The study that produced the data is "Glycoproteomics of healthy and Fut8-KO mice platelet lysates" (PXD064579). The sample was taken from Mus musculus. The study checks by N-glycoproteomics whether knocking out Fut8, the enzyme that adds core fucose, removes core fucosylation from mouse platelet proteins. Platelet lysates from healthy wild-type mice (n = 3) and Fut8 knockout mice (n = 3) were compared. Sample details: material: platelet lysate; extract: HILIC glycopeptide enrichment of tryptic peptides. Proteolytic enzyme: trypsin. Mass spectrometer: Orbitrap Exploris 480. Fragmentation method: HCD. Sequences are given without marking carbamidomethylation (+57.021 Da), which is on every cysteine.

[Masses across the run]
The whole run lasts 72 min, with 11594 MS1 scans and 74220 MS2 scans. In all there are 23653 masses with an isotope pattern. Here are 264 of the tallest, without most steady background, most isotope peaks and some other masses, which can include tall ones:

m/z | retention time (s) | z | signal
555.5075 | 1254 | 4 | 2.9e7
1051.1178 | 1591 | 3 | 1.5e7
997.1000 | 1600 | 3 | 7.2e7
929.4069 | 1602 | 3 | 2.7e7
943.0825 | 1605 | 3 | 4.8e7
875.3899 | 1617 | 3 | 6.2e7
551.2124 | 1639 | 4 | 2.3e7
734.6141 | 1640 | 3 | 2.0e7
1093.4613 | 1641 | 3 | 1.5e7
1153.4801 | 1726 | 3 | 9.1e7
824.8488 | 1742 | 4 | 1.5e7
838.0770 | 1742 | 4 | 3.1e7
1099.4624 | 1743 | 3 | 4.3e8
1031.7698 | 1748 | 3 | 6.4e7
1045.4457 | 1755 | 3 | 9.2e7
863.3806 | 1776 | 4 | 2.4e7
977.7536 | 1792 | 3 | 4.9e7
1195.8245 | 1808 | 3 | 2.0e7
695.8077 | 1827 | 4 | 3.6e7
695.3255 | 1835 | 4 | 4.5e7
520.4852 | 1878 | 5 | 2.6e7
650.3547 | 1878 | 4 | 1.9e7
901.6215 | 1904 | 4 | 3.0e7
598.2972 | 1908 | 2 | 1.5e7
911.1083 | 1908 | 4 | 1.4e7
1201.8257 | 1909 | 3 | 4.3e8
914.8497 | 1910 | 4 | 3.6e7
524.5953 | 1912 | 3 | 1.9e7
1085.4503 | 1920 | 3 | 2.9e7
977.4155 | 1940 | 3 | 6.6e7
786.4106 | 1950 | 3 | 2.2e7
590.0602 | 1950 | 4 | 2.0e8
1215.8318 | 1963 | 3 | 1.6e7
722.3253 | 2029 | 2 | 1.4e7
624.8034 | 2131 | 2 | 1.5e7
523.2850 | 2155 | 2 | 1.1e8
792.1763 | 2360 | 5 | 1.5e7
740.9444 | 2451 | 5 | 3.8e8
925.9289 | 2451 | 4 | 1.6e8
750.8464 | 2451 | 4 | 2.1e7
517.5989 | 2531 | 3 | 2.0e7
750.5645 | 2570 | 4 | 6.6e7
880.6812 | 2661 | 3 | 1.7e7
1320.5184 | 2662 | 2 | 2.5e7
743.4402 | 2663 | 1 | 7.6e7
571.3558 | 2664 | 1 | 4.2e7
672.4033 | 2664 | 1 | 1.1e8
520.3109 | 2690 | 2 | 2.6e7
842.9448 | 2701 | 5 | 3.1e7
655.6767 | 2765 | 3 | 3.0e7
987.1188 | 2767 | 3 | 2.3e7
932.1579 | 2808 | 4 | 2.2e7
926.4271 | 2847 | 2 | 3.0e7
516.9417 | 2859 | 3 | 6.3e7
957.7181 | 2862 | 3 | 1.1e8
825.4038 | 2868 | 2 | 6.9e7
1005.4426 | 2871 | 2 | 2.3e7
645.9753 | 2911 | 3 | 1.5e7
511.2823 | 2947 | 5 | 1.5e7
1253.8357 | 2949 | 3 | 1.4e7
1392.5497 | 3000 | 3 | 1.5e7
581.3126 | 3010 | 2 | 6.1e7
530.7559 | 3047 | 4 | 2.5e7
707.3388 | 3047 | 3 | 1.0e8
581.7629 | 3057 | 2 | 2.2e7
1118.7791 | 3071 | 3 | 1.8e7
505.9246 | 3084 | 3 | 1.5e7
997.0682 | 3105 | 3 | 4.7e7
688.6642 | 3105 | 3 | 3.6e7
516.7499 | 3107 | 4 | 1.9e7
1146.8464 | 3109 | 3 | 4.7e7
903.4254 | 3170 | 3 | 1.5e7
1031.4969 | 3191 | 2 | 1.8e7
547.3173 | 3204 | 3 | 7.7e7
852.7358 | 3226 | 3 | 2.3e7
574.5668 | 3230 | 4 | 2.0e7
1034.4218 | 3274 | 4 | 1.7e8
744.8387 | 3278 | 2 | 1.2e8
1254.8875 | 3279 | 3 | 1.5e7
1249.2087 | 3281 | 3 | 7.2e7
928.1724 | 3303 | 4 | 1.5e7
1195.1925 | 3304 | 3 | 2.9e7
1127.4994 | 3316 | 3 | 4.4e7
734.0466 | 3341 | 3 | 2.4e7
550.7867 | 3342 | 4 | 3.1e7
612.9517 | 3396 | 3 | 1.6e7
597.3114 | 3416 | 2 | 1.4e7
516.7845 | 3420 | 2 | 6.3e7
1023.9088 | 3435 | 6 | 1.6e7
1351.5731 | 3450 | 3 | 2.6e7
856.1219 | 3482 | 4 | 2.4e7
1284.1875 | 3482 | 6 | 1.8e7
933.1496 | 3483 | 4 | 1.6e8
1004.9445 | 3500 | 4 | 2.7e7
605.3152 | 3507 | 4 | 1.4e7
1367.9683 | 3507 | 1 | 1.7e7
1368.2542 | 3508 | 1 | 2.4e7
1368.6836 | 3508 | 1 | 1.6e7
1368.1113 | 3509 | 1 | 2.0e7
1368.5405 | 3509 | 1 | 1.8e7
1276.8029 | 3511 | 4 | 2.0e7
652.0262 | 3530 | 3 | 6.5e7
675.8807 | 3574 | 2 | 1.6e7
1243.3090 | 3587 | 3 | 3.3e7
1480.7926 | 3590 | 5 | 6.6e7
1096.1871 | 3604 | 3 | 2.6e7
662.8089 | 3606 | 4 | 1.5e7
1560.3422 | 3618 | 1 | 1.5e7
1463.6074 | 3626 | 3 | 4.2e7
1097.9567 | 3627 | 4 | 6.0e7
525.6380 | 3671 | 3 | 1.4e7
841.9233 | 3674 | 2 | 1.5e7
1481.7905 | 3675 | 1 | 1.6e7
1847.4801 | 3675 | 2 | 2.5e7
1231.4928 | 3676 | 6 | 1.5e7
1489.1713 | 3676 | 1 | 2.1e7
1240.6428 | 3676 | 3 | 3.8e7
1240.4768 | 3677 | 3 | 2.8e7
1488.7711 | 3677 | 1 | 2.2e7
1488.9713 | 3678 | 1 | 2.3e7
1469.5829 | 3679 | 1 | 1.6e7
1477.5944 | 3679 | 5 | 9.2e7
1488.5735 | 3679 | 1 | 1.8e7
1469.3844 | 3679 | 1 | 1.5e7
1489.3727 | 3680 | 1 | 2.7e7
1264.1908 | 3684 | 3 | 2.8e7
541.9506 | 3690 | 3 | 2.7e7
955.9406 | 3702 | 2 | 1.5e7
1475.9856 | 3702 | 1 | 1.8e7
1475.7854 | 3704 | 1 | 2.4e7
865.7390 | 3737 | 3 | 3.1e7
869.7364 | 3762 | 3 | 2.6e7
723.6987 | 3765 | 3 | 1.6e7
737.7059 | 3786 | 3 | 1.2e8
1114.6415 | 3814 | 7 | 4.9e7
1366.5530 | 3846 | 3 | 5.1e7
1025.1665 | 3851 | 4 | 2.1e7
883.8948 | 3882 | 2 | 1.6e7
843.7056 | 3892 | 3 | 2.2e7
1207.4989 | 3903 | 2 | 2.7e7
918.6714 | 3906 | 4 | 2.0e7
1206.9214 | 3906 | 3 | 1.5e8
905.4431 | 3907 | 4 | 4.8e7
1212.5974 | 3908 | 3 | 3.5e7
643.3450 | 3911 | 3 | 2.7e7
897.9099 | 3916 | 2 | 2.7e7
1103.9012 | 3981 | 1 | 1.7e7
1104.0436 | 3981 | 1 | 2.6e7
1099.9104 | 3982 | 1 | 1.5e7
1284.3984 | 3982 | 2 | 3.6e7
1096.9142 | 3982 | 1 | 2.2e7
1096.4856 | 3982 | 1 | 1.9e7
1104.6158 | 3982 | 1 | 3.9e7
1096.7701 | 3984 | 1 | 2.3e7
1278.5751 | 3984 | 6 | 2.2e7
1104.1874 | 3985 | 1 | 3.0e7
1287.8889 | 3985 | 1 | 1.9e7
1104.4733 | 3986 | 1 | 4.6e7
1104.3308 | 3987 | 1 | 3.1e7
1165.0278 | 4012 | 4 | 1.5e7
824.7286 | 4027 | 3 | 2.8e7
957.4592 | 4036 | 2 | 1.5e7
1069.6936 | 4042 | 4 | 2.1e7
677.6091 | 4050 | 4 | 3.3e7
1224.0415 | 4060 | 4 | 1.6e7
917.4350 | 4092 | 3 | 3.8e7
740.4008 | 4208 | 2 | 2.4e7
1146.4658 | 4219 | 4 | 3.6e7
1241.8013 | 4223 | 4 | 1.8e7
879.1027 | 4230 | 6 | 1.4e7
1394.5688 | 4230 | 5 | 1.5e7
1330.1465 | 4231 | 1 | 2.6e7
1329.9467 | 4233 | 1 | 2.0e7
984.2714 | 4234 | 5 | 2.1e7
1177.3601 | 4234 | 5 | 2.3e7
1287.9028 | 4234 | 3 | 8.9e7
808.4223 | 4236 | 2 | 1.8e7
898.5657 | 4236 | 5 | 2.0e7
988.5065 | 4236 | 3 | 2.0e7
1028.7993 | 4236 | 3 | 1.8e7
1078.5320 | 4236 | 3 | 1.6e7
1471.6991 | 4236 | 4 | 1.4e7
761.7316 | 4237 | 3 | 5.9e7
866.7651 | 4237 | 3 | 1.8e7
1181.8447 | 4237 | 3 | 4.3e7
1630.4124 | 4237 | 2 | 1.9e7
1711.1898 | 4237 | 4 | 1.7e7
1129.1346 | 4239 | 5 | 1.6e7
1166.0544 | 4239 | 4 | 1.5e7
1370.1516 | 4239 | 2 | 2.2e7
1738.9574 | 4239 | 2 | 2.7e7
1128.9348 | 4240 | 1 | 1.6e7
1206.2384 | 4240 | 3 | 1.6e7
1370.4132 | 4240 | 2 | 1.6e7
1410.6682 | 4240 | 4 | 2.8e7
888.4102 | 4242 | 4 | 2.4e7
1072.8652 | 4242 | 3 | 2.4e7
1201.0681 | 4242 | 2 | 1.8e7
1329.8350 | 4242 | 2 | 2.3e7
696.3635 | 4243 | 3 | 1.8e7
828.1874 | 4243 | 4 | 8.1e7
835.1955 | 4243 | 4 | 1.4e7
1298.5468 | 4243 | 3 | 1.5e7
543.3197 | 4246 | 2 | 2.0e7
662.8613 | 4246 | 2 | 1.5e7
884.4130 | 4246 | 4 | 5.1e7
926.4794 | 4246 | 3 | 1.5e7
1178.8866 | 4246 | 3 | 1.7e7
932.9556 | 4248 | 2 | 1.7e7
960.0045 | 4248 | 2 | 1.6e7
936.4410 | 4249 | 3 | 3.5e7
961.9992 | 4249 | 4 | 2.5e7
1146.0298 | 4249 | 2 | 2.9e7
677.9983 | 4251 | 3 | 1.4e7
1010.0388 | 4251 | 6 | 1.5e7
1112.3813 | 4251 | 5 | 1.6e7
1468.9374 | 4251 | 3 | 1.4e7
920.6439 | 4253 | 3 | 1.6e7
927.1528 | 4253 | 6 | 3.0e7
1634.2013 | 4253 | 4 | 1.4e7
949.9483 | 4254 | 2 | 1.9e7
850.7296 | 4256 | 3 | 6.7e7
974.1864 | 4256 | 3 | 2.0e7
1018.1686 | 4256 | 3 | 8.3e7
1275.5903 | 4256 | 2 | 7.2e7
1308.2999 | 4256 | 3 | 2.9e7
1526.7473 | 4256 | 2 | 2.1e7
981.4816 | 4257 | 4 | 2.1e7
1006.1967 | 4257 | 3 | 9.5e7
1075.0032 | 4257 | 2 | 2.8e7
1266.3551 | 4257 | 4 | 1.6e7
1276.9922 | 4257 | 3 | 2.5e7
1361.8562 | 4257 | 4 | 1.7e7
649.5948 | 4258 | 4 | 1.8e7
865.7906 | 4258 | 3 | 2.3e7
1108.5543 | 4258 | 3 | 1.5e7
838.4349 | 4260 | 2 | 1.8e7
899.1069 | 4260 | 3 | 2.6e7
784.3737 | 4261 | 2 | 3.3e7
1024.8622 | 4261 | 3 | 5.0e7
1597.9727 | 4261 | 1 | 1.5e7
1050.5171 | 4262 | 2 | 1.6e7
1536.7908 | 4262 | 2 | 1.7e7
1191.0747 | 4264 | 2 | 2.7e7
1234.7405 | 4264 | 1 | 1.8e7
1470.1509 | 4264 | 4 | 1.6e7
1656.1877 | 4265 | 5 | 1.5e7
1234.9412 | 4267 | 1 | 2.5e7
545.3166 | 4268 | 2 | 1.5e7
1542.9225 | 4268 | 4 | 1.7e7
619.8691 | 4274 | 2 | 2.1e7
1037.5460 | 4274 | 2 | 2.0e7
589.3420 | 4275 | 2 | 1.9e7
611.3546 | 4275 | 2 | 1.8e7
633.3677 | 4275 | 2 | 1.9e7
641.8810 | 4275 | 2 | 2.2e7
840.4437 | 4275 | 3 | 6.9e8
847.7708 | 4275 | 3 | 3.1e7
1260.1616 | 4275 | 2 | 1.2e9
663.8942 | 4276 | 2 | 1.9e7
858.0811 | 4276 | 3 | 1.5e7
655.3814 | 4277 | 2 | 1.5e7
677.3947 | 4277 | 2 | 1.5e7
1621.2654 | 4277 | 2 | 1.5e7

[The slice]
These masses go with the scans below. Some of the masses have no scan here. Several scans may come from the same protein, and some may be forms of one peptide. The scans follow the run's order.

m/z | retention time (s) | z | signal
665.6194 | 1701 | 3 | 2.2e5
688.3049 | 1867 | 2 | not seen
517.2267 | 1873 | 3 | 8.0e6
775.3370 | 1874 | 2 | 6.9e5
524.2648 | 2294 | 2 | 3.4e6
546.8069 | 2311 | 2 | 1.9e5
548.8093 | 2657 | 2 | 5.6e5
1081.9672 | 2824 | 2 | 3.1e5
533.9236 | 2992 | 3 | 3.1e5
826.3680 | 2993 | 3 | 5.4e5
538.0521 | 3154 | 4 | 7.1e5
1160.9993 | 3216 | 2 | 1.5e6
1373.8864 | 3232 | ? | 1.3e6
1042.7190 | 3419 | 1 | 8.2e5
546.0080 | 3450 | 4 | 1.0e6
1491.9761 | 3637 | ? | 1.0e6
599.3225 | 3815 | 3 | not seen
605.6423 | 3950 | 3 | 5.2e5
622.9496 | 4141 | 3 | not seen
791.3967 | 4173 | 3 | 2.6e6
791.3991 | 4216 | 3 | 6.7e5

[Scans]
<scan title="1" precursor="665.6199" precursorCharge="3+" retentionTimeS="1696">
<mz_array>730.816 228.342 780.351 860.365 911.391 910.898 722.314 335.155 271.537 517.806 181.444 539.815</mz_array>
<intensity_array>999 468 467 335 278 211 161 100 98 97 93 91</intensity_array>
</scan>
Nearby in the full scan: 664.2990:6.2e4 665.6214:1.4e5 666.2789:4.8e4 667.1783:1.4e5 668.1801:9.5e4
Fragment ions:
y2 335.155
y11++ 730.816
y12++ 780.351
y13++ 860.365
y14++ 910.898
y11-NH3++ 722.314
Best candidate: SSTCVGCNHLVCRECR
Probability correct: 90%
Protein: Synaptotagmin-like protein 4 (Sytl4, Q9R0Q1)

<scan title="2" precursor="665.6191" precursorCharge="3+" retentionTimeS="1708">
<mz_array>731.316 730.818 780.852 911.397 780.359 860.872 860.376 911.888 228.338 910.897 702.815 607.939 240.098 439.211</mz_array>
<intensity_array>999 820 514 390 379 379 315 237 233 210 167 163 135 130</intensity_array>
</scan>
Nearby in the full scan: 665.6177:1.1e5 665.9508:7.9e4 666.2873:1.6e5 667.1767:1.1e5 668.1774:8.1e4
The same precursor as scan 1 and at about the same time. The peaks in common include that scan's y11++, y12++, y13++ and y14++.
Fragment ions:
y11++ 730.818
y12++ 780.359
y13++ 860.376
y14++ 910.897
y11++ isotope 731.316
y13++ isotope 860.872
y14++ isotope 911.397
Best candidate: SSTCVGCNHLVCRECR
Probability correct: 90%
Protein: Synaptotagmin-like protein 4 (Sytl4, Q9R0Q1)

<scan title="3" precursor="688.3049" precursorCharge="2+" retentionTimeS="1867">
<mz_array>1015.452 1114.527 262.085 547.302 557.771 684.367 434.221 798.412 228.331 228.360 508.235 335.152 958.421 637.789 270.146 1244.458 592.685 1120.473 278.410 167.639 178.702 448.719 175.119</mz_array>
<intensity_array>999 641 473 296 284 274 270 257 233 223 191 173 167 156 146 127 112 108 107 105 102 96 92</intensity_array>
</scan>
Fragment ions:
y1 175.119
y2 335.152
y3 434.221
y4 547.302
y5 684.367
y6 798.412
y7 958.421
y8 1015.452
y8++ 508.235
y9 1114.527
y9++ 557.771
y10++ 637.789
b2 262.085
Best candidate: TCVGCNHLVCR
Probability correct: 99%
Protein: Synaptotagmin-like protein 4 (Sytl4, Q9R0Q1)

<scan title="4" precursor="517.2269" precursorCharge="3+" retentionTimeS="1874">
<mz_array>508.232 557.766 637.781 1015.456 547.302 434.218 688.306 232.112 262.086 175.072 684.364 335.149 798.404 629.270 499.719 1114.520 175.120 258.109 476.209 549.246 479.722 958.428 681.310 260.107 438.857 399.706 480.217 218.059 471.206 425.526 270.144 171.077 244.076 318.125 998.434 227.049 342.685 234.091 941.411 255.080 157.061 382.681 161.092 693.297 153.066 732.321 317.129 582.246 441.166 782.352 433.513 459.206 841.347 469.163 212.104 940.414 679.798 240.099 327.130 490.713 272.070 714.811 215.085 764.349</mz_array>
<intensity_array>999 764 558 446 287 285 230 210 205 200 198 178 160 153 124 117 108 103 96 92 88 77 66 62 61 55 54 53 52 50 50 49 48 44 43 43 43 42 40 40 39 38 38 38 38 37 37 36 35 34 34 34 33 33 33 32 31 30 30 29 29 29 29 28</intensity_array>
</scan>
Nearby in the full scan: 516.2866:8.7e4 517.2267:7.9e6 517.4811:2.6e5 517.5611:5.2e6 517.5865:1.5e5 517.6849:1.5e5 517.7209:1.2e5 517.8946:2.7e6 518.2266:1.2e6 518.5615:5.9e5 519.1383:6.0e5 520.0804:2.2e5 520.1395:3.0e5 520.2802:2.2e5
Compared with scan 3, this peptide measures about 174.06 Da heavier. Shared peaks include scan 3's y5, y6, y7, y8, y8++, y9, y9++ and y10++.
Fragment ions:
y1 175.120
y2 335.149
y3 434.218
y4 547.302
y5 684.364
y5++ 342.685
y6 798.404
y6++ 399.706
y7 958.428
y7++ 479.722
y8 1015.456
y8++ 508.232
y9 1114.520
y9++ 557.766
y10++ 637.781
y10+++ 425.526
y11++ 688.306
y11+++ 459.206
b2 175.072
y2-NH3 318.125
y7-NH3 941.411
y7-NH3++ 471.206
y8-NH3 998.434
y8-NH3++ 499.719
y10-NH3++ 629.270
y11-NH3++ 679.798
b2-H2O 157.061
b3-H2O 258.109
internal-GC 218.059
internal-CV-CO 232.112
internal-TC-CO 234.091
internal-TC-H2O 244.076
internal-CV 260.107
internal-TC 262.086
internal-CVG 317.129
internal-GCNH 469.163
Best candidate: SSTCVGCNHLVCR
Probability correct: 99%
Protein: Synaptotagmin-like protein 4 (Sytl4, Q9R0Q1)

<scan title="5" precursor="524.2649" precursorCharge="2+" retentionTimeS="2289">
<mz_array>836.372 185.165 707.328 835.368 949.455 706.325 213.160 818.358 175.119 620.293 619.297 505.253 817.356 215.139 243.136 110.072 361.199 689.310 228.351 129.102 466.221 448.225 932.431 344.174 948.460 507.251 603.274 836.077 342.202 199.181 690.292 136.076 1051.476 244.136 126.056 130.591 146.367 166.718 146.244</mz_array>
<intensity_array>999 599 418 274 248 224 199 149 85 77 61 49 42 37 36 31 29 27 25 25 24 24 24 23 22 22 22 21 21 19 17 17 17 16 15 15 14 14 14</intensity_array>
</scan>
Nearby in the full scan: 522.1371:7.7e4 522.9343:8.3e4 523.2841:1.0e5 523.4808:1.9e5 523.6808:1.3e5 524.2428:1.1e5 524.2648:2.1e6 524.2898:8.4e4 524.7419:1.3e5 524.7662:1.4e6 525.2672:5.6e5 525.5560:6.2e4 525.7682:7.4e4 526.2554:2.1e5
Fragment ions:
y1 175.119
y2 361.199
y3 448.225
y4 505.253
y5 619.297
y6 706.325
y7 835.368
y8 948.460
b2 213.160
b3 342.202
y2-NH3 344.174
y7-H2O 817.356
y8-NH3++ 466.221
a2 185.165
internal-LE-CO 215.139
internal-LE 243.136
Best candidate: VLESNGSWR
Probability correct: 99%
Protein: Synaptotagmin-like protein 4 (Sytl4, Q9R0Q1)

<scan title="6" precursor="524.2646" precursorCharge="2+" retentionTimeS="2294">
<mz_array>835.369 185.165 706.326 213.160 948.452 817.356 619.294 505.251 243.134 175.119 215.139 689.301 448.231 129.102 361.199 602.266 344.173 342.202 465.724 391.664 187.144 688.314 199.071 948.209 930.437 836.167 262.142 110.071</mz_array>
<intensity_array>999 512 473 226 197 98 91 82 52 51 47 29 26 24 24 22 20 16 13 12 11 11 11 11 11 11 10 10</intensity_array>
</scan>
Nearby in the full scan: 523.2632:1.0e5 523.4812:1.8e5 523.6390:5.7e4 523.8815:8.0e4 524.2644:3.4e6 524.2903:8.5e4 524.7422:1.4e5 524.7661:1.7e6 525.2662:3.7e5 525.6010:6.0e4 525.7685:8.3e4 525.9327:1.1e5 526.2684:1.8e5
The same precursor as scan 5 and at about the same time. Recurring here: scan 5's y1, y2, y3, y4, y5, y6, y7 and y8.
Fragment ions:
y1 175.119
y2 361.199
y3 448.231
y4 505.251
y5 619.294
y6 706.326
y7 835.369
y8 948.452
b2 213.160
b3 342.202
y2-NH3 344.173
y5-NH3 602.266
y6-H2O 688.314
y6-NH3 689.301
y7-H2O 817.356
y8-H2O 930.437
y8-H2O++ 465.724
a2 185.165
internal-LE-CO 215.139
internal-LE 243.134
Best candidate: VLESNGSWR
Probability correct: 99%
Protein: Synaptotagmin-like protein 4 (Sytl4, Q9R0Q1)

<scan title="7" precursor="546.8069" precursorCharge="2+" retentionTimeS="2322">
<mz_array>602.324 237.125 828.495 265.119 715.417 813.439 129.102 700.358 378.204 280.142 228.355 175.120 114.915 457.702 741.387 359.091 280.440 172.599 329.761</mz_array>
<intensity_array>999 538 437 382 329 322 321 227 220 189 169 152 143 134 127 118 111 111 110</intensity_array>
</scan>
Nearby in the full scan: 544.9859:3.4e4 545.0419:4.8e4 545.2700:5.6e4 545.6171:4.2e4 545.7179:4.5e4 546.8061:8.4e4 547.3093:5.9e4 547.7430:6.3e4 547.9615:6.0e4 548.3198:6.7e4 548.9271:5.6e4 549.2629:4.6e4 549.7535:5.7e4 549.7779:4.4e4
Fragment ions:
y1 175.120
y5 602.324
y6 715.417
y7 828.495
b2 265.119
b3 378.204
a2 237.125
Best candidate: TYLLPDKSR
Probability correct: 99%
Protein: Synaptotagmin-like protein 4 (Sytl4, Q9R0Q1)

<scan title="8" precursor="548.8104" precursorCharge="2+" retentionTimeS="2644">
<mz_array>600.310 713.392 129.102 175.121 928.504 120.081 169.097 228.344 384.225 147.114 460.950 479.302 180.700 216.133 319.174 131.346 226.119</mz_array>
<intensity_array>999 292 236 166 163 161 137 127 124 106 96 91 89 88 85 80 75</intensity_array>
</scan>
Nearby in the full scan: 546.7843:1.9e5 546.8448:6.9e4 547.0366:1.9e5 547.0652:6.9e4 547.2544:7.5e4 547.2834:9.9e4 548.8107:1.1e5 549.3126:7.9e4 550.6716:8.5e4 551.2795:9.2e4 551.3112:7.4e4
Fragment ions:
y1 175.121
y6 600.310
y7 713.392
y9 928.504
b2 169.097
b4 384.225
b5-H2O 479.302
internal-SK 216.133
Best candidate: PASKLPVGGDR
Probability correct: 80%
Protein: Synaptotagmin-like protein 4 (Sytl4, Q9R0Q1), if the peptide is right

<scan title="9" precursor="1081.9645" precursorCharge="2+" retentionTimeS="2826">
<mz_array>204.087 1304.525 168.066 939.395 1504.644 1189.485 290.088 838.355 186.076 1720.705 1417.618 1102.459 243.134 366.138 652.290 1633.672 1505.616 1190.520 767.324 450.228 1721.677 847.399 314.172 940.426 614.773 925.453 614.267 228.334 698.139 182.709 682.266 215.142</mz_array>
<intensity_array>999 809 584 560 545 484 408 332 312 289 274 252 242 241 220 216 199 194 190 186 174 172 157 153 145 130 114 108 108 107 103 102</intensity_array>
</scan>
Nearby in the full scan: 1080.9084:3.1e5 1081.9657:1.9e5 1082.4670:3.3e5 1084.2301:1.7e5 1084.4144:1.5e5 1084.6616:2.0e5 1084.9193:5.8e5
Fragment ions:
y4 450.228
y6 652.290
y7 767.324
y8 838.355
y9 939.395
y10 1102.459
y11 1189.485
y12 1304.525
y13 1417.618
y14 1504.644
y15 1633.672
y16 1720.705
b2 243.134
b3 314.172
a2 215.142
Best candidate: LEAESESLDSYTADSDSTSR
Probability correct: 99%
Protein: Synaptotagmin-like protein 4 (Sytl4, Q9R0Q1)

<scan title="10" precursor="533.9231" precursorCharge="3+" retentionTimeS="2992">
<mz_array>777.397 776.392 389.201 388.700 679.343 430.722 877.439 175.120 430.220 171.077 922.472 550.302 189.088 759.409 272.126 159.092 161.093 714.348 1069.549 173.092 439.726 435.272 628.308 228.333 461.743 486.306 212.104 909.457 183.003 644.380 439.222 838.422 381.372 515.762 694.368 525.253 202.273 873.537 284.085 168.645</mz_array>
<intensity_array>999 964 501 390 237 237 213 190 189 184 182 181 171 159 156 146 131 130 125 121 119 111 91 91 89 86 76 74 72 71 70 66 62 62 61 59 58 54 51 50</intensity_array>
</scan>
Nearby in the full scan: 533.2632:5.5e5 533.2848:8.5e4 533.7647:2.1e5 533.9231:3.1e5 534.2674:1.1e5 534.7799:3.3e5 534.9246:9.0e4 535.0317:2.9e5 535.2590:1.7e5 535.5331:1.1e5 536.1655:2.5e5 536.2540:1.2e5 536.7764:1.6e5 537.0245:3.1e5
Fragment ions:
y1 175.120
y5 644.380
y6 759.409
y7 922.472
y7++ 461.743
y8 1069.549
y9++ 628.308
y11++ 714.348
b2 173.092
b3-H2O 212.104
imm W 159.092
Best candidate: ATGDWFYDQKVNR
Probability correct: 99%
Protein: Synaptotagmin-like protein 4 (Sytl4, Q9R0Q1)
Likely also present: TSTPEDFIR (2+), giving b2 189.088, y3 435.272, y4 550.302, y5 679.343, y6 776.392, y7 877.439

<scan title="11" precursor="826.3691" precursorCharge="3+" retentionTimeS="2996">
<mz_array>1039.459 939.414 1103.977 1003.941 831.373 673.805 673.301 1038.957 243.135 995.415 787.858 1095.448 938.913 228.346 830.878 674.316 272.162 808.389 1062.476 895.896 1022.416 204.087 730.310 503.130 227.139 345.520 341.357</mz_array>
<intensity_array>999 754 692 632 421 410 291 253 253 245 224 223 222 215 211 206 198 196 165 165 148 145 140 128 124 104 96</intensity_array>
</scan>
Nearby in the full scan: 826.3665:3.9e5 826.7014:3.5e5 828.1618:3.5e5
Fragment ions:
y7 808.389
y12++ 673.301
y15++ 830.878
y17++ 938.913
y19++ 1038.957
b3 272.162
y12++ isotope 673.805
y15++ isotope 831.373
Best candidate: SALEAESESLDSYTADSDSTSRR
Probability correct: 90%
Protein: Synaptotagmin-like protein 4 (Sytl4, Q9R0Q1)

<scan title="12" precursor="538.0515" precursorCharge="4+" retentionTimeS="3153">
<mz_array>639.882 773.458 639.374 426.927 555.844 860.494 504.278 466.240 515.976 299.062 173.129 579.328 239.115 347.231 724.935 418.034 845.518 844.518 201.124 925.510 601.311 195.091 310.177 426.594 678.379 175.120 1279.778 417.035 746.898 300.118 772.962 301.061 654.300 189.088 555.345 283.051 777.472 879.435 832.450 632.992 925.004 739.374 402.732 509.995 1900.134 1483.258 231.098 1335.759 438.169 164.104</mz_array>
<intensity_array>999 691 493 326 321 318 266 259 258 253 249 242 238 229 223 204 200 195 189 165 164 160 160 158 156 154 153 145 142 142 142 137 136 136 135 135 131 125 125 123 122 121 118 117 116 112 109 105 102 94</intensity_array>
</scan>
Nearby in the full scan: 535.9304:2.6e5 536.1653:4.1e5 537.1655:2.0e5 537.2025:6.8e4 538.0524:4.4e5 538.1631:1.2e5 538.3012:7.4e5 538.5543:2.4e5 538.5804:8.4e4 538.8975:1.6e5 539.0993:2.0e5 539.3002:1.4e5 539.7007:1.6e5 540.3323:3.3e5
Fragment ions:
y3 347.231
y8 844.518
y10++ 555.345
y12++ 639.374
y12+++ 426.594
y15++ 772.962
b2 201.124
a2 173.129
y8 isotope 845.518
Best candidate: ISTESSPGLPAHKGELVVSLK
Probability correct: 90%
Protein: Synaptotagmin-like protein 4 (Sytl4, Q9R0Q1)

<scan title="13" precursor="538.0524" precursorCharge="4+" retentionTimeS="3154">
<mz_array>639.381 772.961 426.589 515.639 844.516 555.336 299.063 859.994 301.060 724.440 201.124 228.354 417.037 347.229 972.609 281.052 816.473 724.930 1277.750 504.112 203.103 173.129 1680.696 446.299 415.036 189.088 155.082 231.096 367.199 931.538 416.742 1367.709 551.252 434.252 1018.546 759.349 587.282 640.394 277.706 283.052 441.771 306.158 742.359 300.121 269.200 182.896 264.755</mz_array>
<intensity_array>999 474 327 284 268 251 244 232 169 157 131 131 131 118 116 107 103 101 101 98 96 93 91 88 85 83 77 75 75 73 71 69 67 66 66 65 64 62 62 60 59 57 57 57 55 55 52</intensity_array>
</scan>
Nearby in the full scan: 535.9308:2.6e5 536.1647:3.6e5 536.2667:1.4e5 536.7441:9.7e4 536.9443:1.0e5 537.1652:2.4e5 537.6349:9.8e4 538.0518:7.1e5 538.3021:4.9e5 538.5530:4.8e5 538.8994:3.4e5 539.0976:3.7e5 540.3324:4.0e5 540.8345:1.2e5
The same precursor as scan 12 and at about the same time. The peaks in common include that scan's b2, y3, y8, y10++, y12++, y12+++ and y15++.
Fragment ions:
y3 347.229
y4 446.299
y8 844.516
y9 972.609
y10++ 555.336
y12 1277.750
y12++ 639.381
y12+++ 426.589
y14++ 724.440
y15++ 772.961
y15+++ 515.639
y16++ 816.473
y17++ 859.994
y20++ 1018.546
b2 201.124
b8 759.349
a2 173.129
internal-PG 155.082
internal-ST 189.088
internal-TE-CO 203.103
internal-TE 231.096
internal-PAH 306.158
internal-PAHK 434.252
Best candidate: ISTESSPGLPAHKGELVVSLK
Probability correct: 99%
Protein: Synaptotagmin-like protein 4 (Sytl4, Q9R0Q1)

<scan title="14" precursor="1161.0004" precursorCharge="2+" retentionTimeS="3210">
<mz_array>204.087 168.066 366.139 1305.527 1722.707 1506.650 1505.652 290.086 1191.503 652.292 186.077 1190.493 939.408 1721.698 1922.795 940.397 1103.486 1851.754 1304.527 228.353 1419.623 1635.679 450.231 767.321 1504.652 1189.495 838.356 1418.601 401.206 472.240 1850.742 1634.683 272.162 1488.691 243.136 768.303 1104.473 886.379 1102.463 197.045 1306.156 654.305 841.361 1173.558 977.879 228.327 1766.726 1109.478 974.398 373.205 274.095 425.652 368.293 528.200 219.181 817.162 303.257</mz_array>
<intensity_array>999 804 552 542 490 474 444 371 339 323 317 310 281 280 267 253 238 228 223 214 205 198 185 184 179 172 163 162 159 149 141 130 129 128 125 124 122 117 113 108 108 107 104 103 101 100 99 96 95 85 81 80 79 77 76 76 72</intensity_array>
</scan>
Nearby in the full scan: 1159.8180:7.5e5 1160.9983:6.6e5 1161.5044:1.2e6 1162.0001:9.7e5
Relative to scan 9, this peptide measures about 158.07 Da heavier. The peaks in common include that scan's y6, y7, y8, y9, y10, y11, y12 and y14. Moved by the same mass: scan 9's b2 to 401.206 (b4 here), b3 to 472.240 (b5 here).
Fragment ions:
y4 450.231
y6 652.292
y7 767.321
y8 838.356
y9 939.408
y10 1102.463
y11 1189.495
y12 1304.527
y14 1504.652
b3 272.162
b4 401.206
b5 472.240
b9-H2O 886.379
Best candidate: SALEAESESLDSYTADSDSTSR
Probability correct: 99%
Protein: Synaptotagmin-like protein 4 (Sytl4, Q9R0Q1)

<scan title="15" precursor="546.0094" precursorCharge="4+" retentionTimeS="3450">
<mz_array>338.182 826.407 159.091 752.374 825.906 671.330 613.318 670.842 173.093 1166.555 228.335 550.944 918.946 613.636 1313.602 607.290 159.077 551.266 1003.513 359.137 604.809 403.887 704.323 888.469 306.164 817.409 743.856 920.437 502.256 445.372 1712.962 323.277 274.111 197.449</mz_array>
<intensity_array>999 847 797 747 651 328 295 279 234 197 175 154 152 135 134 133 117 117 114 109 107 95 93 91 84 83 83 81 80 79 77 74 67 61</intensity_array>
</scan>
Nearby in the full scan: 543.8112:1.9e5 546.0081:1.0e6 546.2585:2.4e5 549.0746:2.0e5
Relative to scan 10, this peptide measures about 581.26 Da heavier. Shared peaks include scan 10's b2. Shifted by that mass, divided by the ion's charge: that scan's y7++ to 752.374 (y11++ here), y9++ to 918.946 (y13++ here).
Fragment ions:
y2 338.182
y10++ 670.842
y11++ 752.374
y12++ 825.906
y12+++ 550.944
y13++ 918.946
b2 173.093
y9-NH3++ 604.809
y11-NH3++ 743.856
b12-H2O++ 704.323
internal-TG 159.077
internal-GDW 359.137
imm W 159.091
y12++ isotope 826.407
Best candidate: ATGDWFYDQKVNRFDYR
Probability correct: 90%
Protein: Synaptotagmin-like protein 4 (Sytl4, Q9R0Q1)

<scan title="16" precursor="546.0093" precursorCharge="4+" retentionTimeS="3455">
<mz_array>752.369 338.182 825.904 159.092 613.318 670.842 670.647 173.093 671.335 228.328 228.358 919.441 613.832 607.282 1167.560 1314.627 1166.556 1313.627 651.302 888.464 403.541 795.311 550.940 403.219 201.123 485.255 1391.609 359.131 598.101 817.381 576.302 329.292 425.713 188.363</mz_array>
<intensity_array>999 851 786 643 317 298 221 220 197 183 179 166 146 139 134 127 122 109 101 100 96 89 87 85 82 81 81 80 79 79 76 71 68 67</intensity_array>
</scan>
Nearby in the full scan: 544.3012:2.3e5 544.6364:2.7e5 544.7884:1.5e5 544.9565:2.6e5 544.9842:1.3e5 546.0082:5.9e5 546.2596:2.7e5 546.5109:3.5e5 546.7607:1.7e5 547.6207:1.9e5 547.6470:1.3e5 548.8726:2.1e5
The same precursor as scan 15 and at about the same time. Recurring here: that scan's b2, y2, y10++, y11++, y12++ and y12+++.
Fragment ions:
y2 338.182
y7++ 485.255
y9++ 613.318
y10++ 670.842
y11++ 752.369
y12++ 825.904
y12+++ 550.940
y14+++ 651.302
b2 173.093
y12-NH3++ 817.381
imm W 159.092
Best candidate: ATGDWFYDQKVNRFDYR
Probability correct: 99%
Protein: Synaptotagmin-like protein 4 (Sytl4, Q9R0Q1)

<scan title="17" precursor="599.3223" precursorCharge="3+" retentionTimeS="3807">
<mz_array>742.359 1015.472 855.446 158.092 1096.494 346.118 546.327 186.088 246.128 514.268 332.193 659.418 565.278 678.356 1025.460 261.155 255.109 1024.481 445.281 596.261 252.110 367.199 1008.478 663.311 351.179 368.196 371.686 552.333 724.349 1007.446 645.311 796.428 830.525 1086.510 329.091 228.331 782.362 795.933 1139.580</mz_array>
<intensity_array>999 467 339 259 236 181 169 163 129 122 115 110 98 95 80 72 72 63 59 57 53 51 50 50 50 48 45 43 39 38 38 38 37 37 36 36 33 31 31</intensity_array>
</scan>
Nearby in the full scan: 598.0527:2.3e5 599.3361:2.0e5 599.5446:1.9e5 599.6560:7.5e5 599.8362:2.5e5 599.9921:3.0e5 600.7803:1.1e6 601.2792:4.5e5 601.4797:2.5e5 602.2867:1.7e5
Fragment ions:
y3 261.155
y4 332.193
y5 445.281
y6 546.327
y7 659.418
b2 252.110
b3 351.179
b5 565.278
b6 678.356
b10 1024.481
b10-NH3 1007.446
Best candidate: NHVVDISDSGLITIAGGK
Probability correct: 99%
Protein: Glycerol-3-phosphate dehydrogenase, mitochondrial (Gpd2, Q64521)

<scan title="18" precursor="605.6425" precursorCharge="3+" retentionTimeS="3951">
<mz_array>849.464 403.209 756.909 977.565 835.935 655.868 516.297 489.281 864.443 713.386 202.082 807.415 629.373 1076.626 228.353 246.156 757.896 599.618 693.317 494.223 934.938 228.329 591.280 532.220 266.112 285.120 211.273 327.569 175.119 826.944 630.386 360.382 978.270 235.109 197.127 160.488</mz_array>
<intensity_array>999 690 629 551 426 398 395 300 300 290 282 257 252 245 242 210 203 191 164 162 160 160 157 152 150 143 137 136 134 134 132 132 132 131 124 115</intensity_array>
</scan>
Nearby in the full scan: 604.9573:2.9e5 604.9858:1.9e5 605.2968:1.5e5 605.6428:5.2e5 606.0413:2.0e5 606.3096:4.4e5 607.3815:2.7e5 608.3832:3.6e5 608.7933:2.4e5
Fragment ions:
y1 175.119
y3 403.209
y4 516.297
y5 629.373
y7 849.464
y8 977.565
y8++ 489.281
y9 1076.626
y11++ 655.868
y12++ 713.386
y13++ 756.909
y14++ 807.415
y15++ 835.935
y16++ 864.443
b3 202.082
b4-H2O 285.120
internal-SF 235.109
Best candidate: SGGTSDSFVKGYLLPMR
Probability correct: 99%
Protein: Synaptotagmin-like protein 4 (Sytl4, Q9R0Q1)

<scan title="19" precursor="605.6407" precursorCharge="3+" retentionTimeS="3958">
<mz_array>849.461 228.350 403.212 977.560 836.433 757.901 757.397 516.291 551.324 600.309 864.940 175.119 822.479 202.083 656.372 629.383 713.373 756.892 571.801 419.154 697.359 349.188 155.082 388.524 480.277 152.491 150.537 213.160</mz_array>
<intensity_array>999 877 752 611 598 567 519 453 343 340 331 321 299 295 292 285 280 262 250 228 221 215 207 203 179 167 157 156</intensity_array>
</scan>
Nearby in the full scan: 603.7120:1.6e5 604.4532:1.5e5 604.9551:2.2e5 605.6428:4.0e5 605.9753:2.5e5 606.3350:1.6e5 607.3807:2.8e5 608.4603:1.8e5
The same precursor as scan 18 and at about the same time. The peaks in common include that scan's y1, y3, y4, y5, y7, y8, y12++ and y13++.
Fragment ions:
y1 175.119
y3 403.212
y4 516.291
y5 629.383
y7 849.461
y8 977.560
y12++ 713.373
y13++ 756.892
b3 202.083
internal-KGY 349.188
Best candidate: SGGTSDSFVKGYLLPMR
Probability correct: 99%
Protein: Synaptotagmin-like protein 4 (Sytl4, Q9R0Q1)

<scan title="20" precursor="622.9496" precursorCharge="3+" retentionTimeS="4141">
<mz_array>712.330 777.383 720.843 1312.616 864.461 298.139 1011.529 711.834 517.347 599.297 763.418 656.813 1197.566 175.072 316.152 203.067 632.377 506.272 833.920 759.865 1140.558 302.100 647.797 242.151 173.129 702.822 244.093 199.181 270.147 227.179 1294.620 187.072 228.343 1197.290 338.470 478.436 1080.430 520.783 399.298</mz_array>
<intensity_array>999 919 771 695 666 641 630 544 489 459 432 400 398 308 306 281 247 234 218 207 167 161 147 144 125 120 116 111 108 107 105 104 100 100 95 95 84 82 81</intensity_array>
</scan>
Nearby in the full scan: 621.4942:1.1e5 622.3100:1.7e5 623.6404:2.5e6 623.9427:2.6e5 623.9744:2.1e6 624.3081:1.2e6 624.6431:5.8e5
Fragment ions: no assignments
Best candidate: unassigned
Part of the spectrum fits: DSLLQDGEFTMDLRTK (3+), giving b2 203.067, b3 316.152, y4 517.347, y5 632.377, y6 763.418, y7 864.461, y8 1011.529, y11 1312.616

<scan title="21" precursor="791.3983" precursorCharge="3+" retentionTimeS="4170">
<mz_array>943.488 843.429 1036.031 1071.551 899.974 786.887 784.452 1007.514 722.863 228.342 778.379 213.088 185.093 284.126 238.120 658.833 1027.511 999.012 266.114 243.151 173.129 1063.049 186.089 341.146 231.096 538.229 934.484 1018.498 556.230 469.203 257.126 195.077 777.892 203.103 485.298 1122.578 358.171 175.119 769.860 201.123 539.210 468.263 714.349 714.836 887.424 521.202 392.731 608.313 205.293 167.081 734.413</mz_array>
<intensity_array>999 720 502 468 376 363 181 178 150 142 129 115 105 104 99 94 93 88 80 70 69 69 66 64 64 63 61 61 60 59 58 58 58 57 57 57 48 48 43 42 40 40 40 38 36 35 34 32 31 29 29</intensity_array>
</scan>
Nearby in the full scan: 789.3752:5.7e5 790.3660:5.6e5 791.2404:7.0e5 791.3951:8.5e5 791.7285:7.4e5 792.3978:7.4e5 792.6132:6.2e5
Fragment ions:
y1 175.119
y4 485.298
y4++ 243.151
y6 784.452
y6++ 392.731
y10++ 608.313
y11++ 658.833
y12++ 722.863
y13++ 786.887
y14++ 843.429
y15++ 899.974
y16++ 943.488
y17++ 1007.514
y18++ 1036.031
y19++ 1071.551
b2 231.096
y4-NH3 468.263
y12-NH3++ 714.349
y13-H2O++ 777.892
y13-NH3++ 778.379
y16-H2O++ 934.484
y17-NH3++ 999.012
y18-NH3++ 1027.511
y19-NH3++ 1063.049
b2-H2O 213.088
b3-H2O 284.126
b4-H2O 341.146
b5-H2O 469.203
b6-H2O 556.230
a2 203.103
internal-SL-CO 173.129
internal-GQ 186.089
internal-SL 201.123
internal-QQ 257.126
internal-QQT 358.171
Best candidate: ETAGQSLLQQTQMGDIWPGRR
Probability correct: 99%
Protein: Synaptotagmin-like protein 4 (Sytl4, Q9R0Q1)

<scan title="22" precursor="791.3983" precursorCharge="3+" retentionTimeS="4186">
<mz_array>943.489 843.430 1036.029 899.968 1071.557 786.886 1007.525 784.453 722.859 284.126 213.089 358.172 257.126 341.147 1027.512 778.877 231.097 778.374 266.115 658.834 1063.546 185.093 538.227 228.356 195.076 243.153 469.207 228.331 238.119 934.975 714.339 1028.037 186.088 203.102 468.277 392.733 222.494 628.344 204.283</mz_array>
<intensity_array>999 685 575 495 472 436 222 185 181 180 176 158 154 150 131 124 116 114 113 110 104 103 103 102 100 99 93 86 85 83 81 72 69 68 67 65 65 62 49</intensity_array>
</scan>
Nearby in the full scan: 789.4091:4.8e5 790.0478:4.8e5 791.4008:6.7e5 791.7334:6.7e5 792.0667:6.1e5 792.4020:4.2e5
Same precursor as scan 21 and at about the same time. The peaks in common include that scan's y12++, y13++, y14++, y15++, y16++, y17++, y18++ and y19++.
Fragment ions:
y4++ 243.153
y6 784.453
y6++ 392.733
y11++ 658.834
y12++ 722.859
y13++ 786.886
y14++ 843.430
y15++ 899.968
y16++ 943.489
y17++ 1007.525
y18++ 1036.029
y19++ 1071.557
b2 231.097
y4-NH3 468.277
y12-NH3++ 714.339
y13-NH3++ 778.374
y16-NH3++ 934.975
y18-NH3++ 1027.512
b2-H2O 213.089
b3-H2O 284.126
b4-H2O 341.147
b5-H2O 469.207
a2 203.102
internal-GQ 186.088
internal-QQ 257.126
internal-QQT 358.172
y13-NH3++ isotope 778.877
Best candidate: ETAGQSLLQQTQMGDIWPGRR
Probability correct: 99%
Protein: Synaptotagmin-like protein 4 (Sytl4, Q9R0Q1)

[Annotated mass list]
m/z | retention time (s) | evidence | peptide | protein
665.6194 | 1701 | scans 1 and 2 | SSTCVGCNHLVCRECR | Sytl4
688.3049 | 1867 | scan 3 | TCVGCNHLVCR | Sytl4
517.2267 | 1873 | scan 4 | SSTCVGCNHLVCR | Sytl4
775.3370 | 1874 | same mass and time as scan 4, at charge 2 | SSTCVGCNHLVCR | Sytl4
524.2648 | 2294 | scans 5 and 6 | VLESNGSWR | Sytl4
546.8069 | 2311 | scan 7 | TYLLPDKSR | Sytl4
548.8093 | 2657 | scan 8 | PASKLPVGGDR (uncertain) | Sytl4, if the peptide is right
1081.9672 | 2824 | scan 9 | LEAESESLDSYTADSDSTSR | Sytl4
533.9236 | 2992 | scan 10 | ATGDWFYDQKVNR | Sytl4
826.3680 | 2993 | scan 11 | SALEAESESLDSYTADSDSTSRR | Sytl4
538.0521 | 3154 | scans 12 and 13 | ISTESSPGLPAHKGELVVSLK | Sytl4
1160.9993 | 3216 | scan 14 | SALEAESESLDSYTADSDSTSR | Sytl4
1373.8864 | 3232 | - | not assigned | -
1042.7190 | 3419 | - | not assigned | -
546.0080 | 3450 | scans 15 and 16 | ATGDWFYDQKVNRFDYR | Sytl4
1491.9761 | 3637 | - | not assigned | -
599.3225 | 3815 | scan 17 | NHVVDISDSGLITIAGGK | Gpd2
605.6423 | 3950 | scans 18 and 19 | SGGTSDSFVKGYLLPMR | Sytl4
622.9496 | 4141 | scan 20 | not assigned | -
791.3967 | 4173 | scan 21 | ETAGQSLLQQTQMGDIWPGRR | Sytl4
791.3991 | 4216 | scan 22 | ETAGQSLLQQTQMGDIWPGRR | Sytl4

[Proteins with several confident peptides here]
- Scans 1, 2, 3, 4, 5, 6, 7, 9, 10, 11, 12, 13, 14, 15, 16, 18, 19, 21 and 22: 13 peptides of Synaptotagmin-like protein 4 (Sytl4, Q9R0Q1). These scans cover residues 77-101, 114-130, 150-170, 194-216, 401-409, 486-506 and 545-561 of its 673 residues. Scan 8 may belong here too.